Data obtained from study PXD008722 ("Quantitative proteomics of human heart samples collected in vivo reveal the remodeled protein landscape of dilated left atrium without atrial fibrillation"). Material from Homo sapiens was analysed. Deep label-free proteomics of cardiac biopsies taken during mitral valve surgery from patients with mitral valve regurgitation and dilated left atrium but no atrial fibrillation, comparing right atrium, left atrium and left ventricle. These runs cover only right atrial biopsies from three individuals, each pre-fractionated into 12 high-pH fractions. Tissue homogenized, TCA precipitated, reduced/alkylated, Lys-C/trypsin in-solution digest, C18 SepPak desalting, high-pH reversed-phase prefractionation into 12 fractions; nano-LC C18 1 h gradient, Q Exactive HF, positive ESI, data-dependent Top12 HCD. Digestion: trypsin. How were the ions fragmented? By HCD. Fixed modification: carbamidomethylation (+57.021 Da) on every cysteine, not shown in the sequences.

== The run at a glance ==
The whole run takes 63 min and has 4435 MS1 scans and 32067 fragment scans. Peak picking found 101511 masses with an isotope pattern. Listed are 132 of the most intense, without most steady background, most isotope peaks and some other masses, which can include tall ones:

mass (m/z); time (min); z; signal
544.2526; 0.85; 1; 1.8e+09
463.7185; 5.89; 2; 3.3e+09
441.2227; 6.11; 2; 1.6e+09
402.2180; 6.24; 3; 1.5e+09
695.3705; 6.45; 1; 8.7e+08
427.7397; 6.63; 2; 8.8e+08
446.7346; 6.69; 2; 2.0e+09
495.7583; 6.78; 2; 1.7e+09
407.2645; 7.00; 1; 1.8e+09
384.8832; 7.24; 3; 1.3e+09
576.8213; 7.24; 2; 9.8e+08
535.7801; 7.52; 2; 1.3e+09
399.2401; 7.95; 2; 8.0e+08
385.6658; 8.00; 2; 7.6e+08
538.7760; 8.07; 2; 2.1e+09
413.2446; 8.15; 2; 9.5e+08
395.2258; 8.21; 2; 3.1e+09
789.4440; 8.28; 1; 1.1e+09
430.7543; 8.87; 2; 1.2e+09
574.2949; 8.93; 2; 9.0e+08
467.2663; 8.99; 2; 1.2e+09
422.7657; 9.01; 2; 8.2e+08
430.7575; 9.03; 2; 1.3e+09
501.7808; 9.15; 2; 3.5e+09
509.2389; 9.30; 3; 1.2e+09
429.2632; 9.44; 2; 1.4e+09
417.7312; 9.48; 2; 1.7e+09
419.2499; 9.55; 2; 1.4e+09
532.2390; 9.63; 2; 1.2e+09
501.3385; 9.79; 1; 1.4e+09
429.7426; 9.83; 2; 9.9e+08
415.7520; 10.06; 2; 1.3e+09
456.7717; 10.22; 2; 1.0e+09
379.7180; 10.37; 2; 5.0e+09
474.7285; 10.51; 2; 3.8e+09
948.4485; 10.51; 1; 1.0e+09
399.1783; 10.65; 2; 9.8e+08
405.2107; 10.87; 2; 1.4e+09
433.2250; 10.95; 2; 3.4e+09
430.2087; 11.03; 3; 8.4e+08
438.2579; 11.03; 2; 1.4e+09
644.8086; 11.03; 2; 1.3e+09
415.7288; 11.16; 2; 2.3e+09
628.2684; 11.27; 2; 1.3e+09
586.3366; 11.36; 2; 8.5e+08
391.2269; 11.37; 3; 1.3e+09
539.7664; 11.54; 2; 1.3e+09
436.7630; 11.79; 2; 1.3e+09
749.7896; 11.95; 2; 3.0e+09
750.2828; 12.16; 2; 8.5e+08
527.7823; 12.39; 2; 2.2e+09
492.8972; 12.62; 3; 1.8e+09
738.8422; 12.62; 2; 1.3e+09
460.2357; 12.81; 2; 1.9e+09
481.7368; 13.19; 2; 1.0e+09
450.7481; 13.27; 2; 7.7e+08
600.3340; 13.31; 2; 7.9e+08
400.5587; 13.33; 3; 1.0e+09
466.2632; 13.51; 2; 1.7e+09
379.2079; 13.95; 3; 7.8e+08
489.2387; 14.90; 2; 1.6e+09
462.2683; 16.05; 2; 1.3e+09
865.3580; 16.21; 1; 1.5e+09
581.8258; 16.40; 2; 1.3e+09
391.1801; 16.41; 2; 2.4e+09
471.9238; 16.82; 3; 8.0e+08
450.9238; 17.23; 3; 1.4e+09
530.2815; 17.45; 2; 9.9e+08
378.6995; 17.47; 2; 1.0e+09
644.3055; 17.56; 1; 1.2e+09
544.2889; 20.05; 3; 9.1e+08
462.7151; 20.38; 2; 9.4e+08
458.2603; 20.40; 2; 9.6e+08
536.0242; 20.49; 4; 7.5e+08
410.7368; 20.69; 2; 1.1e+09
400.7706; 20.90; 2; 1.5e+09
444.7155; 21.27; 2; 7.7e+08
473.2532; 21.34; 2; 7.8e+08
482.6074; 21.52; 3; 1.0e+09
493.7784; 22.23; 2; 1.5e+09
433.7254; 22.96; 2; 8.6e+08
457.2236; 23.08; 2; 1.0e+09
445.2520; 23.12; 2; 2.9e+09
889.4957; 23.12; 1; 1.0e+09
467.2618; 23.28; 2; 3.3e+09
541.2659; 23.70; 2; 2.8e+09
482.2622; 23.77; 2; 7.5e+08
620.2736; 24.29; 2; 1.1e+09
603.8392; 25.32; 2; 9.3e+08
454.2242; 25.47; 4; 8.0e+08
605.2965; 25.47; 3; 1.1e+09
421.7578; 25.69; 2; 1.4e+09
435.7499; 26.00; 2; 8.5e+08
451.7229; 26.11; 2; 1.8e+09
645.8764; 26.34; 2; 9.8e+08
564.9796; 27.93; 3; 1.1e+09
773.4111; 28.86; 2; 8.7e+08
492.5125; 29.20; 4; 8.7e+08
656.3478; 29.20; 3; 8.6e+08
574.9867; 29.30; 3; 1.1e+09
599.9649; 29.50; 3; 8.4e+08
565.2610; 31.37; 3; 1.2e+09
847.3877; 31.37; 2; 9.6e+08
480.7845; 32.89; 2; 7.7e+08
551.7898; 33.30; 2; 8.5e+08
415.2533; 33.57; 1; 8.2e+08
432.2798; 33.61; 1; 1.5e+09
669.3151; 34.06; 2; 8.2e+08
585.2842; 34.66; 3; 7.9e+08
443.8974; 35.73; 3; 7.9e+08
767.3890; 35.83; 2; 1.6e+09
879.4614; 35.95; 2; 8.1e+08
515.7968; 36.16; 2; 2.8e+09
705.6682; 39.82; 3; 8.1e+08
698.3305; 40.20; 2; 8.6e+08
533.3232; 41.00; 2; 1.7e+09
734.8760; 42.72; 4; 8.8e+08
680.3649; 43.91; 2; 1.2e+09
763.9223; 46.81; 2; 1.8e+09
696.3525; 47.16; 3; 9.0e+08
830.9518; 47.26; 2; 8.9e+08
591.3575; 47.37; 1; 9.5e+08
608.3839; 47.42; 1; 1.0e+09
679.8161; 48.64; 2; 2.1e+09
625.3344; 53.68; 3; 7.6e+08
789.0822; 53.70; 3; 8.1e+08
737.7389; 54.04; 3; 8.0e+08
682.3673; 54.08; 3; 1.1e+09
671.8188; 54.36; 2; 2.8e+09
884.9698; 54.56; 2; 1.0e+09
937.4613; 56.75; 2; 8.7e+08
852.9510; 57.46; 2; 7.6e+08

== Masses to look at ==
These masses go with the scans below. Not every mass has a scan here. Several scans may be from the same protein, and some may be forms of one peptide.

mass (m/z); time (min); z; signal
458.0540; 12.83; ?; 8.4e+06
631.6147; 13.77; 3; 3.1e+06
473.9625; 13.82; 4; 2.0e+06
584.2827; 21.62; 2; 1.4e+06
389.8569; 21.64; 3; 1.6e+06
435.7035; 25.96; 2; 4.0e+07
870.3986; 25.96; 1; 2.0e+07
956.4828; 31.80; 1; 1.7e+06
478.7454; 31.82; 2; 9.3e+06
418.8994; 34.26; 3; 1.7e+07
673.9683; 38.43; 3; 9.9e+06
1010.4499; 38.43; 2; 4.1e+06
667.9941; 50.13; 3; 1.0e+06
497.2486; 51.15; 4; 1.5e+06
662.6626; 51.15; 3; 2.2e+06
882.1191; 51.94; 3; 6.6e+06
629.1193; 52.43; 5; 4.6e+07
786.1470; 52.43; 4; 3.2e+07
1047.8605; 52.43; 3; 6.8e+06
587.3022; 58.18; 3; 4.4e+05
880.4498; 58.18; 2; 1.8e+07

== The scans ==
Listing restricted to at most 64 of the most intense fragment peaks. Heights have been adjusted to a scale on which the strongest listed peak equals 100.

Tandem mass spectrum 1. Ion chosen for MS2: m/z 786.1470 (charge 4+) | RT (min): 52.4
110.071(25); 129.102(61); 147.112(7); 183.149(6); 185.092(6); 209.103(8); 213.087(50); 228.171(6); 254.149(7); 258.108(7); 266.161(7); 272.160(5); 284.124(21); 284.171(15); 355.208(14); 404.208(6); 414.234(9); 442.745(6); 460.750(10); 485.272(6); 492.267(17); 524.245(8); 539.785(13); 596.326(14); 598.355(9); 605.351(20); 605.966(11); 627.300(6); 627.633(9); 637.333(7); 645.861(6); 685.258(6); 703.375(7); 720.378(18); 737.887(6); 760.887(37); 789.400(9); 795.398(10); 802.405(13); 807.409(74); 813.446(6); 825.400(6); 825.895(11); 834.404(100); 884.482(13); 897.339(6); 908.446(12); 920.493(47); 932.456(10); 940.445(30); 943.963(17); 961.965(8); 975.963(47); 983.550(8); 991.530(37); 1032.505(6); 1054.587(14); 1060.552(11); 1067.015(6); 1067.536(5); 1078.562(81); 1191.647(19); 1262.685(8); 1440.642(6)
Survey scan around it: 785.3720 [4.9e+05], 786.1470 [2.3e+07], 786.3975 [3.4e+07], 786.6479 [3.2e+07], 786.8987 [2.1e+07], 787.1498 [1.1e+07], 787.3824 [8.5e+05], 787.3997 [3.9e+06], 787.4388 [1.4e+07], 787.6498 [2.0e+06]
Peak annotations:
mz,ion
147.112,y1 +K
284.171,y2 +H
355.208,y3 +A
492.267,y4 +H
605.351,y5 +L
720.378,y6 +D
807.409,y7 +S
404.208,y7++
920.493,y8 +L
460.750,y8++
991.530,y9 +A
1078.562,y10 +S
539.785,y10++
1262.685,y12 +AL
737.887,y14++ +PN[Deamidated]
228.171,b2 +KV
414.234,b4 +AD
485.272,b5 +A
598.355,b6 +L
813.446,b8 +TN
884.482,b9 +A
442.745,b9++
983.550,b10 +V
1054.587,b11 +A
1191.647,b12 +H
596.326,b12++
645.861,b13++ +V
703.375,b14++ +D
760.887,b15++ +D
834.404,b16++ +M[Oxidation]
940.445,b18++ +PN[Deamidated]
627.300,b18+++
975.963,b19++ +A
1032.505,b20++ +L
129.102,y1-H2O
266.161,y2-H2O
789.400,y7-H2O
1060.552,y10-H2O
825.400,b16-H2O++
825.895,b16-NH3++
1067.015,b21-H2O++
185.092,int. PN[Deamidated]-CO
209.103,int. AH
213.087,int. PN[Deamidated]
254.149,int. ALS-H2O
258.108,int. ADA
272.160,int. ALS
284.124,int. PN[Deamidated]A
110.071,imm H
627.633,b18+++ isotope
What it could be:
* KVADALTNAVAHVDDM[Oxidation]PN[Deamidated]ALSALSDLHAHK: 0.95
From: Hemoglobin subunit alpha (HBA1, P69905) (or a close relative)

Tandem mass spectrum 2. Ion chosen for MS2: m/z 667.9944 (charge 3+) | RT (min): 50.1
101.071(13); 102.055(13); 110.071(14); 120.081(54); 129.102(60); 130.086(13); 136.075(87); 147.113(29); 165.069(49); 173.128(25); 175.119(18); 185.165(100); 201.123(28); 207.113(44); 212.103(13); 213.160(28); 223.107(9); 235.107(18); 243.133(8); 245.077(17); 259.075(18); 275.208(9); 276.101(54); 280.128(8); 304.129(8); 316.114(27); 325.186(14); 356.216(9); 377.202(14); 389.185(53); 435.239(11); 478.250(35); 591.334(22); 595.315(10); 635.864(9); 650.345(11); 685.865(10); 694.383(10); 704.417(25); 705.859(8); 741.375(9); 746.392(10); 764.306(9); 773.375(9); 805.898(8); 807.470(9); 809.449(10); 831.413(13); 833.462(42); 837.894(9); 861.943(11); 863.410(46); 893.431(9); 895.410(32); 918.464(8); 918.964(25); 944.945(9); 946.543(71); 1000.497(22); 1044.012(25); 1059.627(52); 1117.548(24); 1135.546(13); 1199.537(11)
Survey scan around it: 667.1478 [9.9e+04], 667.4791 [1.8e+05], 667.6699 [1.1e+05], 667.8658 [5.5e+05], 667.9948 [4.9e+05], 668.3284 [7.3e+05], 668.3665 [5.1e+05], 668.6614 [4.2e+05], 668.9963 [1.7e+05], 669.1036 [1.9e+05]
Peak annotations:
mz,ion
147.113,y1 +K
275.208,y2 +K
435.239,y3 +C
1199.537,y9
773.375,y12++ +AFK
837.894,y13++ +E
895.410,y14++ +D
944.945,y15++ +V
213.160,b2 +LV
129.102,y1-H2O
130.086,y1-NH3
1135.546,y9-CH4SO
741.375,y12-CH4SO++
805.898,y13-CH4SO++
863.410,y14-CH4SO++
185.165,a2
316.114,int. DEA
102.055,imm E
120.081,imm F
What it could be:
* LVDEAFKELM[Oxidation]M[Oxidation]EVCKK: 0.99
From: Myomesin-1 (MYOM1, P52179)
Probably co-isolated: M[Oxidation]QLLEIITTEK, charge 2, m/z 667.87; its peaks: b2 276.101, y3 377.202, b3 389.185, y4 478.250, y5 591.334, y6 704.417, y7 833.462, y8 946.543, y9 1059.627

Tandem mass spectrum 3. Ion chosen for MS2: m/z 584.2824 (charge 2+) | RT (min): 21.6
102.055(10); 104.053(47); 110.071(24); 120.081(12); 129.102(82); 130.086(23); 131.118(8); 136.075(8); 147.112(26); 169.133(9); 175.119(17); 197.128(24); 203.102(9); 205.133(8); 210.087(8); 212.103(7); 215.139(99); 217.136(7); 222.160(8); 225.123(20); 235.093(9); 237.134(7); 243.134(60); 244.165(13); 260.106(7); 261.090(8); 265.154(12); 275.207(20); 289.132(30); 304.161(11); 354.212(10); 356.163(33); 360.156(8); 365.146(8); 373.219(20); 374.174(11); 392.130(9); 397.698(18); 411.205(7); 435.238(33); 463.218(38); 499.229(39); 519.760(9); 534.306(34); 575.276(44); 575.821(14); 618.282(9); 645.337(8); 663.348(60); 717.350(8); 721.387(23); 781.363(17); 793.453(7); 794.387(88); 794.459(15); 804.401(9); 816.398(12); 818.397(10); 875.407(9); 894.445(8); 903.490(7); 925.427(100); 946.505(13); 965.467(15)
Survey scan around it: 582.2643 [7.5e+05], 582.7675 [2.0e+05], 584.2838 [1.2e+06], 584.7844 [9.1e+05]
Against scan 2, this peptide measures about 834.41 Da lighter. Recurring here: scan 2's y1, y2 and y3.
Peak annotations:
mz,ion
147.112,y1 +K
275.207,y2 +K
435.238,y3 +C
534.306,y4 +V
663.348,y5 +E
794.387,y6 +M
397.698,y6++
925.427,y7 +M
463.218,y7++
519.760,y8++ +L
243.134,b2 +EL
374.174,b3 +M
129.102,y1-H2O
130.086,y1-NH3
645.337,y5-H2O
225.123,b2-H2O
356.163,b3-H2O
102.055,a1
215.139,a2
575.276,prec-H2O++
260.106,int. VC
261.090,int. ME
289.132,int. CK
360.156,int. MEV
392.130,int. MME
104.053,imm M
What it could be:
* ELMMEVCKK: 0.99
From: Myomesin-1 (MYOM1, P52179)

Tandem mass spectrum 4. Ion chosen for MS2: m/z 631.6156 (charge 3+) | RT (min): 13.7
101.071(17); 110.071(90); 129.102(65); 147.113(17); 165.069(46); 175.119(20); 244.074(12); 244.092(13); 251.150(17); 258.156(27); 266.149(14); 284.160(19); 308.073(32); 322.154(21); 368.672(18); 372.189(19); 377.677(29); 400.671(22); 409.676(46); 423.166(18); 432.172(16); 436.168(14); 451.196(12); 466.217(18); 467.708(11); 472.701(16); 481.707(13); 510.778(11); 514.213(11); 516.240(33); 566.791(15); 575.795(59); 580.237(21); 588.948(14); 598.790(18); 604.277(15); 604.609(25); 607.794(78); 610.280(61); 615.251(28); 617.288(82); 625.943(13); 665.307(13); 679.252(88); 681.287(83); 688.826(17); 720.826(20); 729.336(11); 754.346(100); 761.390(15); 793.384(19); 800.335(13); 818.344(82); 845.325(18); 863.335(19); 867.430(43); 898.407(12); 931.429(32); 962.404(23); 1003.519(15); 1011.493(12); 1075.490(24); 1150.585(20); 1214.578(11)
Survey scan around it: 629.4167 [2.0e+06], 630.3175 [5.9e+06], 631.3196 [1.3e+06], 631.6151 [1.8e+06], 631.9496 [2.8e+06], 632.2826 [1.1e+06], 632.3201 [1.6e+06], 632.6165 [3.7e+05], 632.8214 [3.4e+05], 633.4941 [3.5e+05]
Peak annotations:
mz,ion
175.119,y1 +R
322.154,y2 +M[Oxidation]
451.196,y3 +E
580.237,y4 +E
681.287,y5 +T
818.344,y6 +H
409.676,y6++
931.429,y7 +L
466.217,y7++
1214.578,y10 +PSV
607.794,y10++
665.307,y11++ +D
729.336,y12++ +Q
793.384,y13++ +K
308.073,b2 +M[Oxidation]C
436.168,b3 +K
679.252,b5 +QD
863.335,b7 +PS
432.172,b7++
962.404,b8 +V
481.707,b8++
1075.490,b9 +L
258.156,y2-CH4SO
516.240,y4-CH4SO
617.288,y5-CH4SO
754.346,y6-CH4SO
800.335,y6-H2O
377.677,y6-CH4SO++
400.671,y6-H2O++
867.430,y7-CH4SO
1150.585,y10-CH4SO
575.795,y10-CH4SO++
598.790,y10-H2O++
720.826,y12-NH3++
761.390,y13-CH4SO++
244.074,b2-CH4SO
615.251,b5-CH4SO
845.325,b7-H2O
423.166,b7-H2O++
898.407,b8-CH4SO
472.701,b8-H2O++
1011.493,b9-CH4SO
610.280,prec-CH4SO+++
625.943,prec-NH3+++
244.092,int. QD
251.150,int. LH
266.149,int. PSV-H2O
284.160,int. PSV
372.189,int. KQD
101.071,imm Q
110.071,imm H
What it could be:
* M[Oxidation]CKQDPSVLHTEEM[Oxidation]R: 0.99
From: Hsc70-interacting protein (ST13, P50502) (or a close relative)

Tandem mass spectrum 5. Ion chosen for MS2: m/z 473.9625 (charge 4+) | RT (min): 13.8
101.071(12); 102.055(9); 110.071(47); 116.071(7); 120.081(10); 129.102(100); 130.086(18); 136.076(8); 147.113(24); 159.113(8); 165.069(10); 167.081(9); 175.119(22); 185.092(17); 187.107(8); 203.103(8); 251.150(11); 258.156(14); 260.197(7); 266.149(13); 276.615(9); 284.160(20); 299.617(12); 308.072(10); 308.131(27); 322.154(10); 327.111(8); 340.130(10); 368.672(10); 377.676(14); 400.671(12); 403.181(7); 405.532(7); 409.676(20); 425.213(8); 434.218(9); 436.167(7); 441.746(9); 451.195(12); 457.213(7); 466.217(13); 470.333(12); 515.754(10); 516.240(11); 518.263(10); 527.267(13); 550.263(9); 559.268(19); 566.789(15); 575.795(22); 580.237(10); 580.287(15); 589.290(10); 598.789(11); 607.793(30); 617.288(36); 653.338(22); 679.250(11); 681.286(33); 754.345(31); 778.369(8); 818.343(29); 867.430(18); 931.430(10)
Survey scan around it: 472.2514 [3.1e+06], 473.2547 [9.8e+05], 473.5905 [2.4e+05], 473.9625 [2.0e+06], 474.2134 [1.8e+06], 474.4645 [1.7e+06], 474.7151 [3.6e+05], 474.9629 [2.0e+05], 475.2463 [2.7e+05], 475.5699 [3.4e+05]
Same neutral mass as scan 4, at another charge and at about the same time. Shared peaks include scan 4's y3, y4, y5, y6, y6++, y7, y7++ and y10++.
Peak annotations:
mz,ion
175.119,y1 +R
322.154,y2 +M[Oxidation]
451.195,y3 +E
580.237,y4 +E
681.286,y5 +T
818.343,y6 +H
409.676,y6++
931.430,y7 +L
466.217,y7++
515.754,y8++ +V
559.268,y9++ +S
607.793,y10++ +P
405.532,y10+++
308.072,b2 +M[Oxidation]C
436.167,b3 +K
679.250,b5 +QD
340.130,b5++
258.156,y2-CH4SO
516.240,y4-CH4SO
617.288,y5-CH4SO
754.345,y6-CH4SO
377.676,y6-CH4SO++
400.671,y6-H2O++
867.430,y7-CH4SO
434.218,y7-CH4SO++
457.213,y7-H2O++
527.267,y9-CH4SO++
550.263,y9-H2O++
575.795,y10-CH4SO++
598.789,y10-H2O++
266.149,int. PSV-H2O
284.160,int. PSV
101.071,imm Q
102.055,imm E
110.071,imm H
What it could be:
* M[Oxidation]CKQDPSVLHTEEM[Oxidation]R: 0.99
From: Hsc70-interacting protein (ST13, P50502) (or a close relative)

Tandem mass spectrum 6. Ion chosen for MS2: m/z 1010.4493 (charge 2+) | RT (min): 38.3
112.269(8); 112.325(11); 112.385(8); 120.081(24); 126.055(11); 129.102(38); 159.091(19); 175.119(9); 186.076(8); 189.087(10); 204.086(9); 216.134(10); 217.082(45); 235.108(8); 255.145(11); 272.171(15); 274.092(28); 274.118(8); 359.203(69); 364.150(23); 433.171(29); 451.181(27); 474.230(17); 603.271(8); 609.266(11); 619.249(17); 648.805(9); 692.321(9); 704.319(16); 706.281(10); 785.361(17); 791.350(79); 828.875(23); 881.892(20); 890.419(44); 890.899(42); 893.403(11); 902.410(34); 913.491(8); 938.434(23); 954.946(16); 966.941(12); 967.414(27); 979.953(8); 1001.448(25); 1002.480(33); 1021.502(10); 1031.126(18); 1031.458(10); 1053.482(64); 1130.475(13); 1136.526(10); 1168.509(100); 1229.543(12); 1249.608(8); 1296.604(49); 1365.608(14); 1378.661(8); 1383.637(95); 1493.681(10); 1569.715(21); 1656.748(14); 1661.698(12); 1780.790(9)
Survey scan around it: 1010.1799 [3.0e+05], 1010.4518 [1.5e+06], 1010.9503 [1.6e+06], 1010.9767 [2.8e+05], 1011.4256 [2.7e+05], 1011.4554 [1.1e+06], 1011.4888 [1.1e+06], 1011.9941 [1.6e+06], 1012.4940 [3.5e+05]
Peak annotations:
mz,ion
175.119,y1 +R
272.171,y2 +P
359.203,y3 +S
474.230,y4 +D
603.271,y5 +E
704.319,y6 +T
791.350,y7 +S
890.419,y8 +V
1053.482,y9 +Y
1168.509,y10 +D
1296.604,y11 +K
648.805,y11++
1383.637,y12 +S
692.321,y12++
1569.715,y13 +W
785.361,y13++
1656.748,y14 +S
828.875,y14++
902.410,y15++ +F
966.941,y16++ +E
217.082,b2 +SE
364.150,b3 +F
451.181,b4 +S
967.414,b8
1130.475,b9 +Y
1229.543,b10 +V
1661.698,b14
255.145,y2-NH3
893.403,y15-H2O++
433.171,b4-H2O
619.249,b5-H2O
706.281,b6-H2O
189.087,a2
1001.448,prec-H2O++
216.134,int. SK
235.108,int. FS
274.118,int. SW
120.081,imm F
159.091,imm W
What it could be:
* SEFSWSKDYVSTEDSPR: 0.99
From: Myomesin-1 (MYOM1, P52179)

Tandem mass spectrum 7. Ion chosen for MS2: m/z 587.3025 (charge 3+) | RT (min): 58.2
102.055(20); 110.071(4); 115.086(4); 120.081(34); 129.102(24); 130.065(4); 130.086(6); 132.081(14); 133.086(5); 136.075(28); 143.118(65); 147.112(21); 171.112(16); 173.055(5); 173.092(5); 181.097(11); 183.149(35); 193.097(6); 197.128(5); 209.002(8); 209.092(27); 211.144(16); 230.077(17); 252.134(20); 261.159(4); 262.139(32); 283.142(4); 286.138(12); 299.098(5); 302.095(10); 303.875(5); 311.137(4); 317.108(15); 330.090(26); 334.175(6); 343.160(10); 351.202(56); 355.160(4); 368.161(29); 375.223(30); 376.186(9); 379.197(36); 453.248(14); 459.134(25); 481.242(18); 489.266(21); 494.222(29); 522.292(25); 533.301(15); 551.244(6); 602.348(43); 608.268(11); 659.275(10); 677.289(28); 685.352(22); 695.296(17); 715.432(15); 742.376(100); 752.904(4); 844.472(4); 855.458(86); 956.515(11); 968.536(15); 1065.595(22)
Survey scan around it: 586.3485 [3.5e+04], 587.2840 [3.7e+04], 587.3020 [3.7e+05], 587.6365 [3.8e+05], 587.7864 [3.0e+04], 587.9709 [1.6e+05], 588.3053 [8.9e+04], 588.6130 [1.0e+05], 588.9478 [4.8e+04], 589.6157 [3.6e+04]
Peak annotations:
mz,ion
147.112,y1 +K
262.139,y2 +D
375.223,y3 +I
522.292,y4 +F
685.352,y5 +Y
742.376,y6 +G
855.458,y7 +L
968.536,y8 +I
1065.595,y9 +P
533.301,y9++
209.092,b2 +[Gln->pyro-Glu]-QP
379.197,b4 +AV
494.222,b5 +D
551.244,b6 +G
608.268,b7 +G
695.296,b8 +S
129.102,y1-H2O
130.086,y1-NH3
334.175,y5-H2O++
677.289,b8-H2O
181.097,a2
252.134,a3
351.202,a4
143.118,int. AV-CO
171.112,int. AV
173.055,int. DG
183.149,int. PI-CO
211.144,int. PI
230.077,int. DGG
261.159,int. FI
283.142,int. YF-CO
286.138,int. AVD
311.137,int. YF
317.108,int. DGGS
343.160,int. AVDG
368.161,int. GYF
376.186,int. FID
481.242,int. LGYF
120.081,imm F
136.075,imm Y
What it could be:
* [Gln->pyro-Glu]-QPAVDGGSPILGYFIDK: 0.99
From: Myomesin-1 (MYOM1, P52179)

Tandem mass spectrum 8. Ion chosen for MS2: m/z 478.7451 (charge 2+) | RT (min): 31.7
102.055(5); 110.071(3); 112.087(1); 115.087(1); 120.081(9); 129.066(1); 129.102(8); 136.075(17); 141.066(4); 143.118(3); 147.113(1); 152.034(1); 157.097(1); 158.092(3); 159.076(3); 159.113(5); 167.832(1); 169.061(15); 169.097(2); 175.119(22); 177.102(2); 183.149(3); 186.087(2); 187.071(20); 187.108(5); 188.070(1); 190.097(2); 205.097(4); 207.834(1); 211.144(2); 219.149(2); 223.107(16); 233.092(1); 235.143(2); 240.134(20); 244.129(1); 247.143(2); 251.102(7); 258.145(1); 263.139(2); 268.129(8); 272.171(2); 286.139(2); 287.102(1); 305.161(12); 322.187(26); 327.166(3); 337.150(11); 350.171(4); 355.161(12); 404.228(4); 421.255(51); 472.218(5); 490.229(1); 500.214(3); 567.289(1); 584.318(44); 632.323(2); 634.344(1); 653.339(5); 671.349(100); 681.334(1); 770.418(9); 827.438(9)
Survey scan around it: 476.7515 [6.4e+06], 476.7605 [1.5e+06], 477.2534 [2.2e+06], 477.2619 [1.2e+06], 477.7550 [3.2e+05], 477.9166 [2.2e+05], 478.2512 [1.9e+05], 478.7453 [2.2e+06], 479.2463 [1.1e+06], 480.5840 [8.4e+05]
Peak annotations:
mz,ion
175.119,y1 +R
322.187,y2 +F
421.255,y3 +V
584.318,y4 +Y
671.349,y5 +S
770.418,y6 +V
827.438,y7 +G
187.071,b2 +EG
286.139,b3 +V
158.092,y1-NH3
305.161,y2-NH3
404.228,y3-NH3
567.289,y4-NH3
653.339,y5-H2O
169.061,b2-H2O
268.129,b3-H2O
355.161,b4-H2O
102.055,a1
159.076,a2
258.145,a3
129.102,int. GV-CO
157.097,int. GV
159.113,int. VS-CO
169.097,int. VS-H2O
187.108,int. VS
219.149,int. VF-CO
223.107,int. SY-CO
233.092,int. SY-H2O
235.143,int. YV-CO
244.129,int. GVS
247.143,int. VF
251.102,int. SY
263.139,int. YV
350.171,int. VSY
112.087,imm R-NH3
120.081,imm F
136.075,imm Y
What it could be:
* EGVSYVFR: 0.99
From: Myomesin-1 (MYOM1, P52179)

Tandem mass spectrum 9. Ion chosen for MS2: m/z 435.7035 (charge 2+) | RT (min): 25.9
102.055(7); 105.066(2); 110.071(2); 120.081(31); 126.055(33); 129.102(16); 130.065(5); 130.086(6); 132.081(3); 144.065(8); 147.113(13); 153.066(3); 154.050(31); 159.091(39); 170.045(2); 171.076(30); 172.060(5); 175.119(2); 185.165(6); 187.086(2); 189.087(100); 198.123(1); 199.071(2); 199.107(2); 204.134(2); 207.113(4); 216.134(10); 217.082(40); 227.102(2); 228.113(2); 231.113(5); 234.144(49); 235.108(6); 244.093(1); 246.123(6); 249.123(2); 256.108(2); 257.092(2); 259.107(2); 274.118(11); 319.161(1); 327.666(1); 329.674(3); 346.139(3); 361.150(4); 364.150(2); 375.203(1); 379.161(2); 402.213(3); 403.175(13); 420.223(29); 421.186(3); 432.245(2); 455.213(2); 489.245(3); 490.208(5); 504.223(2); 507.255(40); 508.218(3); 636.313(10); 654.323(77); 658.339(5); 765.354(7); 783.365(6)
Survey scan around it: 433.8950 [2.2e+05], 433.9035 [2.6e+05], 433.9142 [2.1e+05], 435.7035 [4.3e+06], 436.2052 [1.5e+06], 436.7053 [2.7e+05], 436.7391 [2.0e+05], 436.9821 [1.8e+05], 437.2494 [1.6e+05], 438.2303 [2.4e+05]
Relative to scan 6, the neutral mass is about 1149.49 Da lighter. The peaks in common include that scan's b2 and b3. Shifted by that mass, divided by the ion's charge: scan 6's y11 to 147.113 (y1 here), y12 to 234.144 (y2 here), y13 to 420.223 (y3 here), y14 to 507.255 (y4 here), y15++ to 327.666 (y5++ here).
Peak annotations:
mz,ion
147.113,y1 +K
234.144,y2 +S
420.223,y3 +W
507.255,y4 +S
654.323,y5 +F
327.666,y5++
783.365,y6 +E
217.082,b2 +SE
364.150,b3 +F
129.102,y1-H2O
130.086,y1-NH3
216.134,y2-H2O
402.213,y3-H2O
489.245,y4-H2O
636.313,y5-H2O
765.354,y6-H2O
199.071,b2-H2O
346.139,b3-H2O
189.087,a2
207.113,int. FS-CO
235.108,int. FS
246.123,int. SW-CO
256.108,int. SW-H2O
274.118,int. SW
361.150,int. SWS
403.175,int. FSW-H2O
421.186,int. FSW
508.218,int. FSWS
102.055,imm E
120.081,imm F
159.091,imm W
What it could be:
* SEFSWSK: 0.99
From: Myomesin-1 (MYOM1, P52179)

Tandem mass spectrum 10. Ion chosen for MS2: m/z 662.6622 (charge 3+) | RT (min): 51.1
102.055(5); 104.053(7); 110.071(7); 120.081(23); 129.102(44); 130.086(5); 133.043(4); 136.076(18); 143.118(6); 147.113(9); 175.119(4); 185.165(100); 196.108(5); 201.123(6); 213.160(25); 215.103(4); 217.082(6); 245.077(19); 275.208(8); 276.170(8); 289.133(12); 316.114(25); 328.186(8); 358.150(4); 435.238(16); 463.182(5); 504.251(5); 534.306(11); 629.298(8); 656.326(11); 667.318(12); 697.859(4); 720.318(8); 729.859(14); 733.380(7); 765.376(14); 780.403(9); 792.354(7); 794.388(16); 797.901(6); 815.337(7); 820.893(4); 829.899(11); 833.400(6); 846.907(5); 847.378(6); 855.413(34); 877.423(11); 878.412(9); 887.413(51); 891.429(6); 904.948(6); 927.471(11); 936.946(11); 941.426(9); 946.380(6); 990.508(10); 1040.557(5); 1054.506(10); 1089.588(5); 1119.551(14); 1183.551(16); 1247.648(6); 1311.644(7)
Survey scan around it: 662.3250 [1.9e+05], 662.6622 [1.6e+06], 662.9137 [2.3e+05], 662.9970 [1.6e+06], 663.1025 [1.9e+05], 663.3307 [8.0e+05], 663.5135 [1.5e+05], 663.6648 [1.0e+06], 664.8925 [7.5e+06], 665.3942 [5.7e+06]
Relative to scan 2, the neutral mass is about 16.00 Da lighter. Recurring here: scan 2's b2, y1, y2 and y3. Shifted by that mass, divided by the ion's charge: scan 2's y9 to 1183.551, y12++ to 765.376, y13++ to 829.899, y14++ to 887.413, y15++ to 936.946.
Peak annotations:
mz,ion
147.113,y1 +K
275.208,y2 +K
435.238,y3 +C
534.306,y4 +V
794.388,y6 +ME
941.426,y7 +M[Oxidation]
1054.506,y8 +L
1183.551,y9 +E
1311.644,y10 +K
656.326,y10++
729.859,y11++ +F
765.376,y12++ +A
829.899,y13++ +E
887.413,y14++ +D
936.946,y15++ +V
213.160,b2 +LV
328.186,b3 +D
129.102,y1-H2O
130.086,y1-NH3
877.423,y7-CH4SO
990.508,y8-CH4SO
1119.551,y9-CH4SO
1247.648,y10-CH4SO
697.859,y11-CH4SO++
733.380,y12-CH4SO++
797.901,y13-CH4SO++
820.893,y13-H2O++
855.413,y14-CH4SO++
878.412,y14-H2O++
904.948,y15-CH4SO++
847.378,b14-H2O++
185.165,a2
215.103,int. VD
217.082,int. DE-CO
245.077,int. DE
276.170,int. FK
289.133,int. CK
316.114,int. DEA
463.182,int. DEAF
102.055,imm E
104.053,imm M
120.081,imm F
133.043,imm C(cam)
What it could be:
* LVDEAFKELM[Oxidation]MEVCKK: 0.95
From: Myomesin-1 (MYOM1, P52179)

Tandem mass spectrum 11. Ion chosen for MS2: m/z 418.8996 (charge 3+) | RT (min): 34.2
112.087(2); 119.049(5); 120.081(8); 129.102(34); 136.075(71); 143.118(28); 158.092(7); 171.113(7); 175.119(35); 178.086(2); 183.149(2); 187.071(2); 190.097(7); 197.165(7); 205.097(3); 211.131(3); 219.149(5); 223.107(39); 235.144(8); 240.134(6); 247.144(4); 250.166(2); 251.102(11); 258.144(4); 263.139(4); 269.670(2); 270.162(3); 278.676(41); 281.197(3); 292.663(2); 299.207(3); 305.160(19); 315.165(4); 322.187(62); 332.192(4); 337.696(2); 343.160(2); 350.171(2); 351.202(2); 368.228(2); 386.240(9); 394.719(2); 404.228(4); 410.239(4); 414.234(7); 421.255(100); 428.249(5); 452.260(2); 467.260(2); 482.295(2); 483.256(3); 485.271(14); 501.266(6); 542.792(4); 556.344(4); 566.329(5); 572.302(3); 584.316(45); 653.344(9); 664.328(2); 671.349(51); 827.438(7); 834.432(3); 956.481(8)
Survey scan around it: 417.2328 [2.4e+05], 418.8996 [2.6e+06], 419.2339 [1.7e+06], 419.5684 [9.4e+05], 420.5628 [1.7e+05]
Against scan 8, the neutral mass is about 298.20 Da heavier. Recurring here: that scan's y1, y2, y3, y4, y5 and y7. Shifted by that mass: that scan's b2 to 485.271 (b5 here).
Peak annotations:
mz,ion
175.119,y1 +R
322.187,y2 +F
421.255,y3 +V
211.131,y3++
584.316,y4 +Y
292.663,y4++
671.349,y5 +S
827.438,y7 +GV
956.481,y8 +E
542.792,y9++ +K
171.113,b2 +GL
299.207,b3 +K
428.249,b4 +E
485.271,b5 +G
834.432,b8 +VSY
158.092,y1-NH3
305.160,y2-NH3
404.228,y3-NH3
653.344,y5-H2O
281.197,b3-H2O
410.239,b4-H2O
566.329,b6-H2O
143.118,a2
187.071,int. EG
219.149,int. VF-CO
223.107,int. SY-CO
235.144,int. YV-CO
240.134,int. KE-H2O
247.144,int. VF
251.102,int. SY
258.144,int. KE
263.139,int. YV
315.165,int. KEG
350.171,int. VSY
414.234,int. KEGV
112.087,imm R-NH3
120.081,imm F
136.075,imm Y
What it could be:
* GLKEGVSYVFR: 0.99
From: Myomesin-1 (MYOM1, P52179)

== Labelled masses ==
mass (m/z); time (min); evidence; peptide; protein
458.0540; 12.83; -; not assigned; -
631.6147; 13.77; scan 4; M[Oxidation]CKQDPSVLHTEEM[Oxidation]R; ST13 (or a close relative)
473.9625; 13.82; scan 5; M[Oxidation]CKQDPSVLHTEEM[Oxidation]R; ST13 (or a close relative)
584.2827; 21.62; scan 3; ELMMEVCKK; MYOM1
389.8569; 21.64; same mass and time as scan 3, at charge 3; ELMMEVCKK; MYOM1
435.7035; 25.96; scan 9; SEFSWSK; MYOM1
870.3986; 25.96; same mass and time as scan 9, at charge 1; SEFSWSK; MYOM1
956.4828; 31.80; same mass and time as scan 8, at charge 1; EGVSYVFR; MYOM1
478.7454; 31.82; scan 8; EGVSYVFR; MYOM1
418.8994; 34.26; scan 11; GLKEGVSYVFR; MYOM1
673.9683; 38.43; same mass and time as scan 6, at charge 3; SEFSWSKDYVSTEDSPR; MYOM1
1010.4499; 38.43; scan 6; SEFSWSKDYVSTEDSPR; MYOM1
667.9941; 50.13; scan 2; LVDEAFKELM[Oxidation]M[Oxidation]EVCKK; MYOM1
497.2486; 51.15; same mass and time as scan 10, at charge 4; LVDEAFKELM[Oxidation]MEVCKK; MYOM1
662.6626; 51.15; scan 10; LVDEAFKELM[Oxidation]MEVCKK; MYOM1
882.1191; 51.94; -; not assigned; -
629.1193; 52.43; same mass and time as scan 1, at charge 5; KVADALTNAVAHVDDM[Oxidation]PN[Deamidated]ALSALSDLHAHK; HBA1 (or a close relative)
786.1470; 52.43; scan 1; KVADALTNAVAHVDDM[Oxidation]PN[Deamidated]ALSALSDLHAHK; HBA1 (or a close relative)
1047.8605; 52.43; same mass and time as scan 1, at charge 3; KVADALTNAVAHVDDM[Oxidation]PN[Deamidated]ALSALSDLHAHK; HBA1 (or a close relative)
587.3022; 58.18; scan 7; [Gln->pyro-Glu]-QPAVDGGSPILGYFIDK; MYOM1
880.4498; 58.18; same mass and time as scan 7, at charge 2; [Gln->pyro-Glu]-QPAVDGGSPILGYFIDK; MYOM1

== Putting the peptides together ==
- Scans 2, 3, 6, 7, 8, 9, 10 and 11: 7 peptides of Myomesin-1 (MYOM1, P52179). These scans cover residues 532-548, 1104-1114, 1167-1183 and 1443-1458 of its 1685 residues.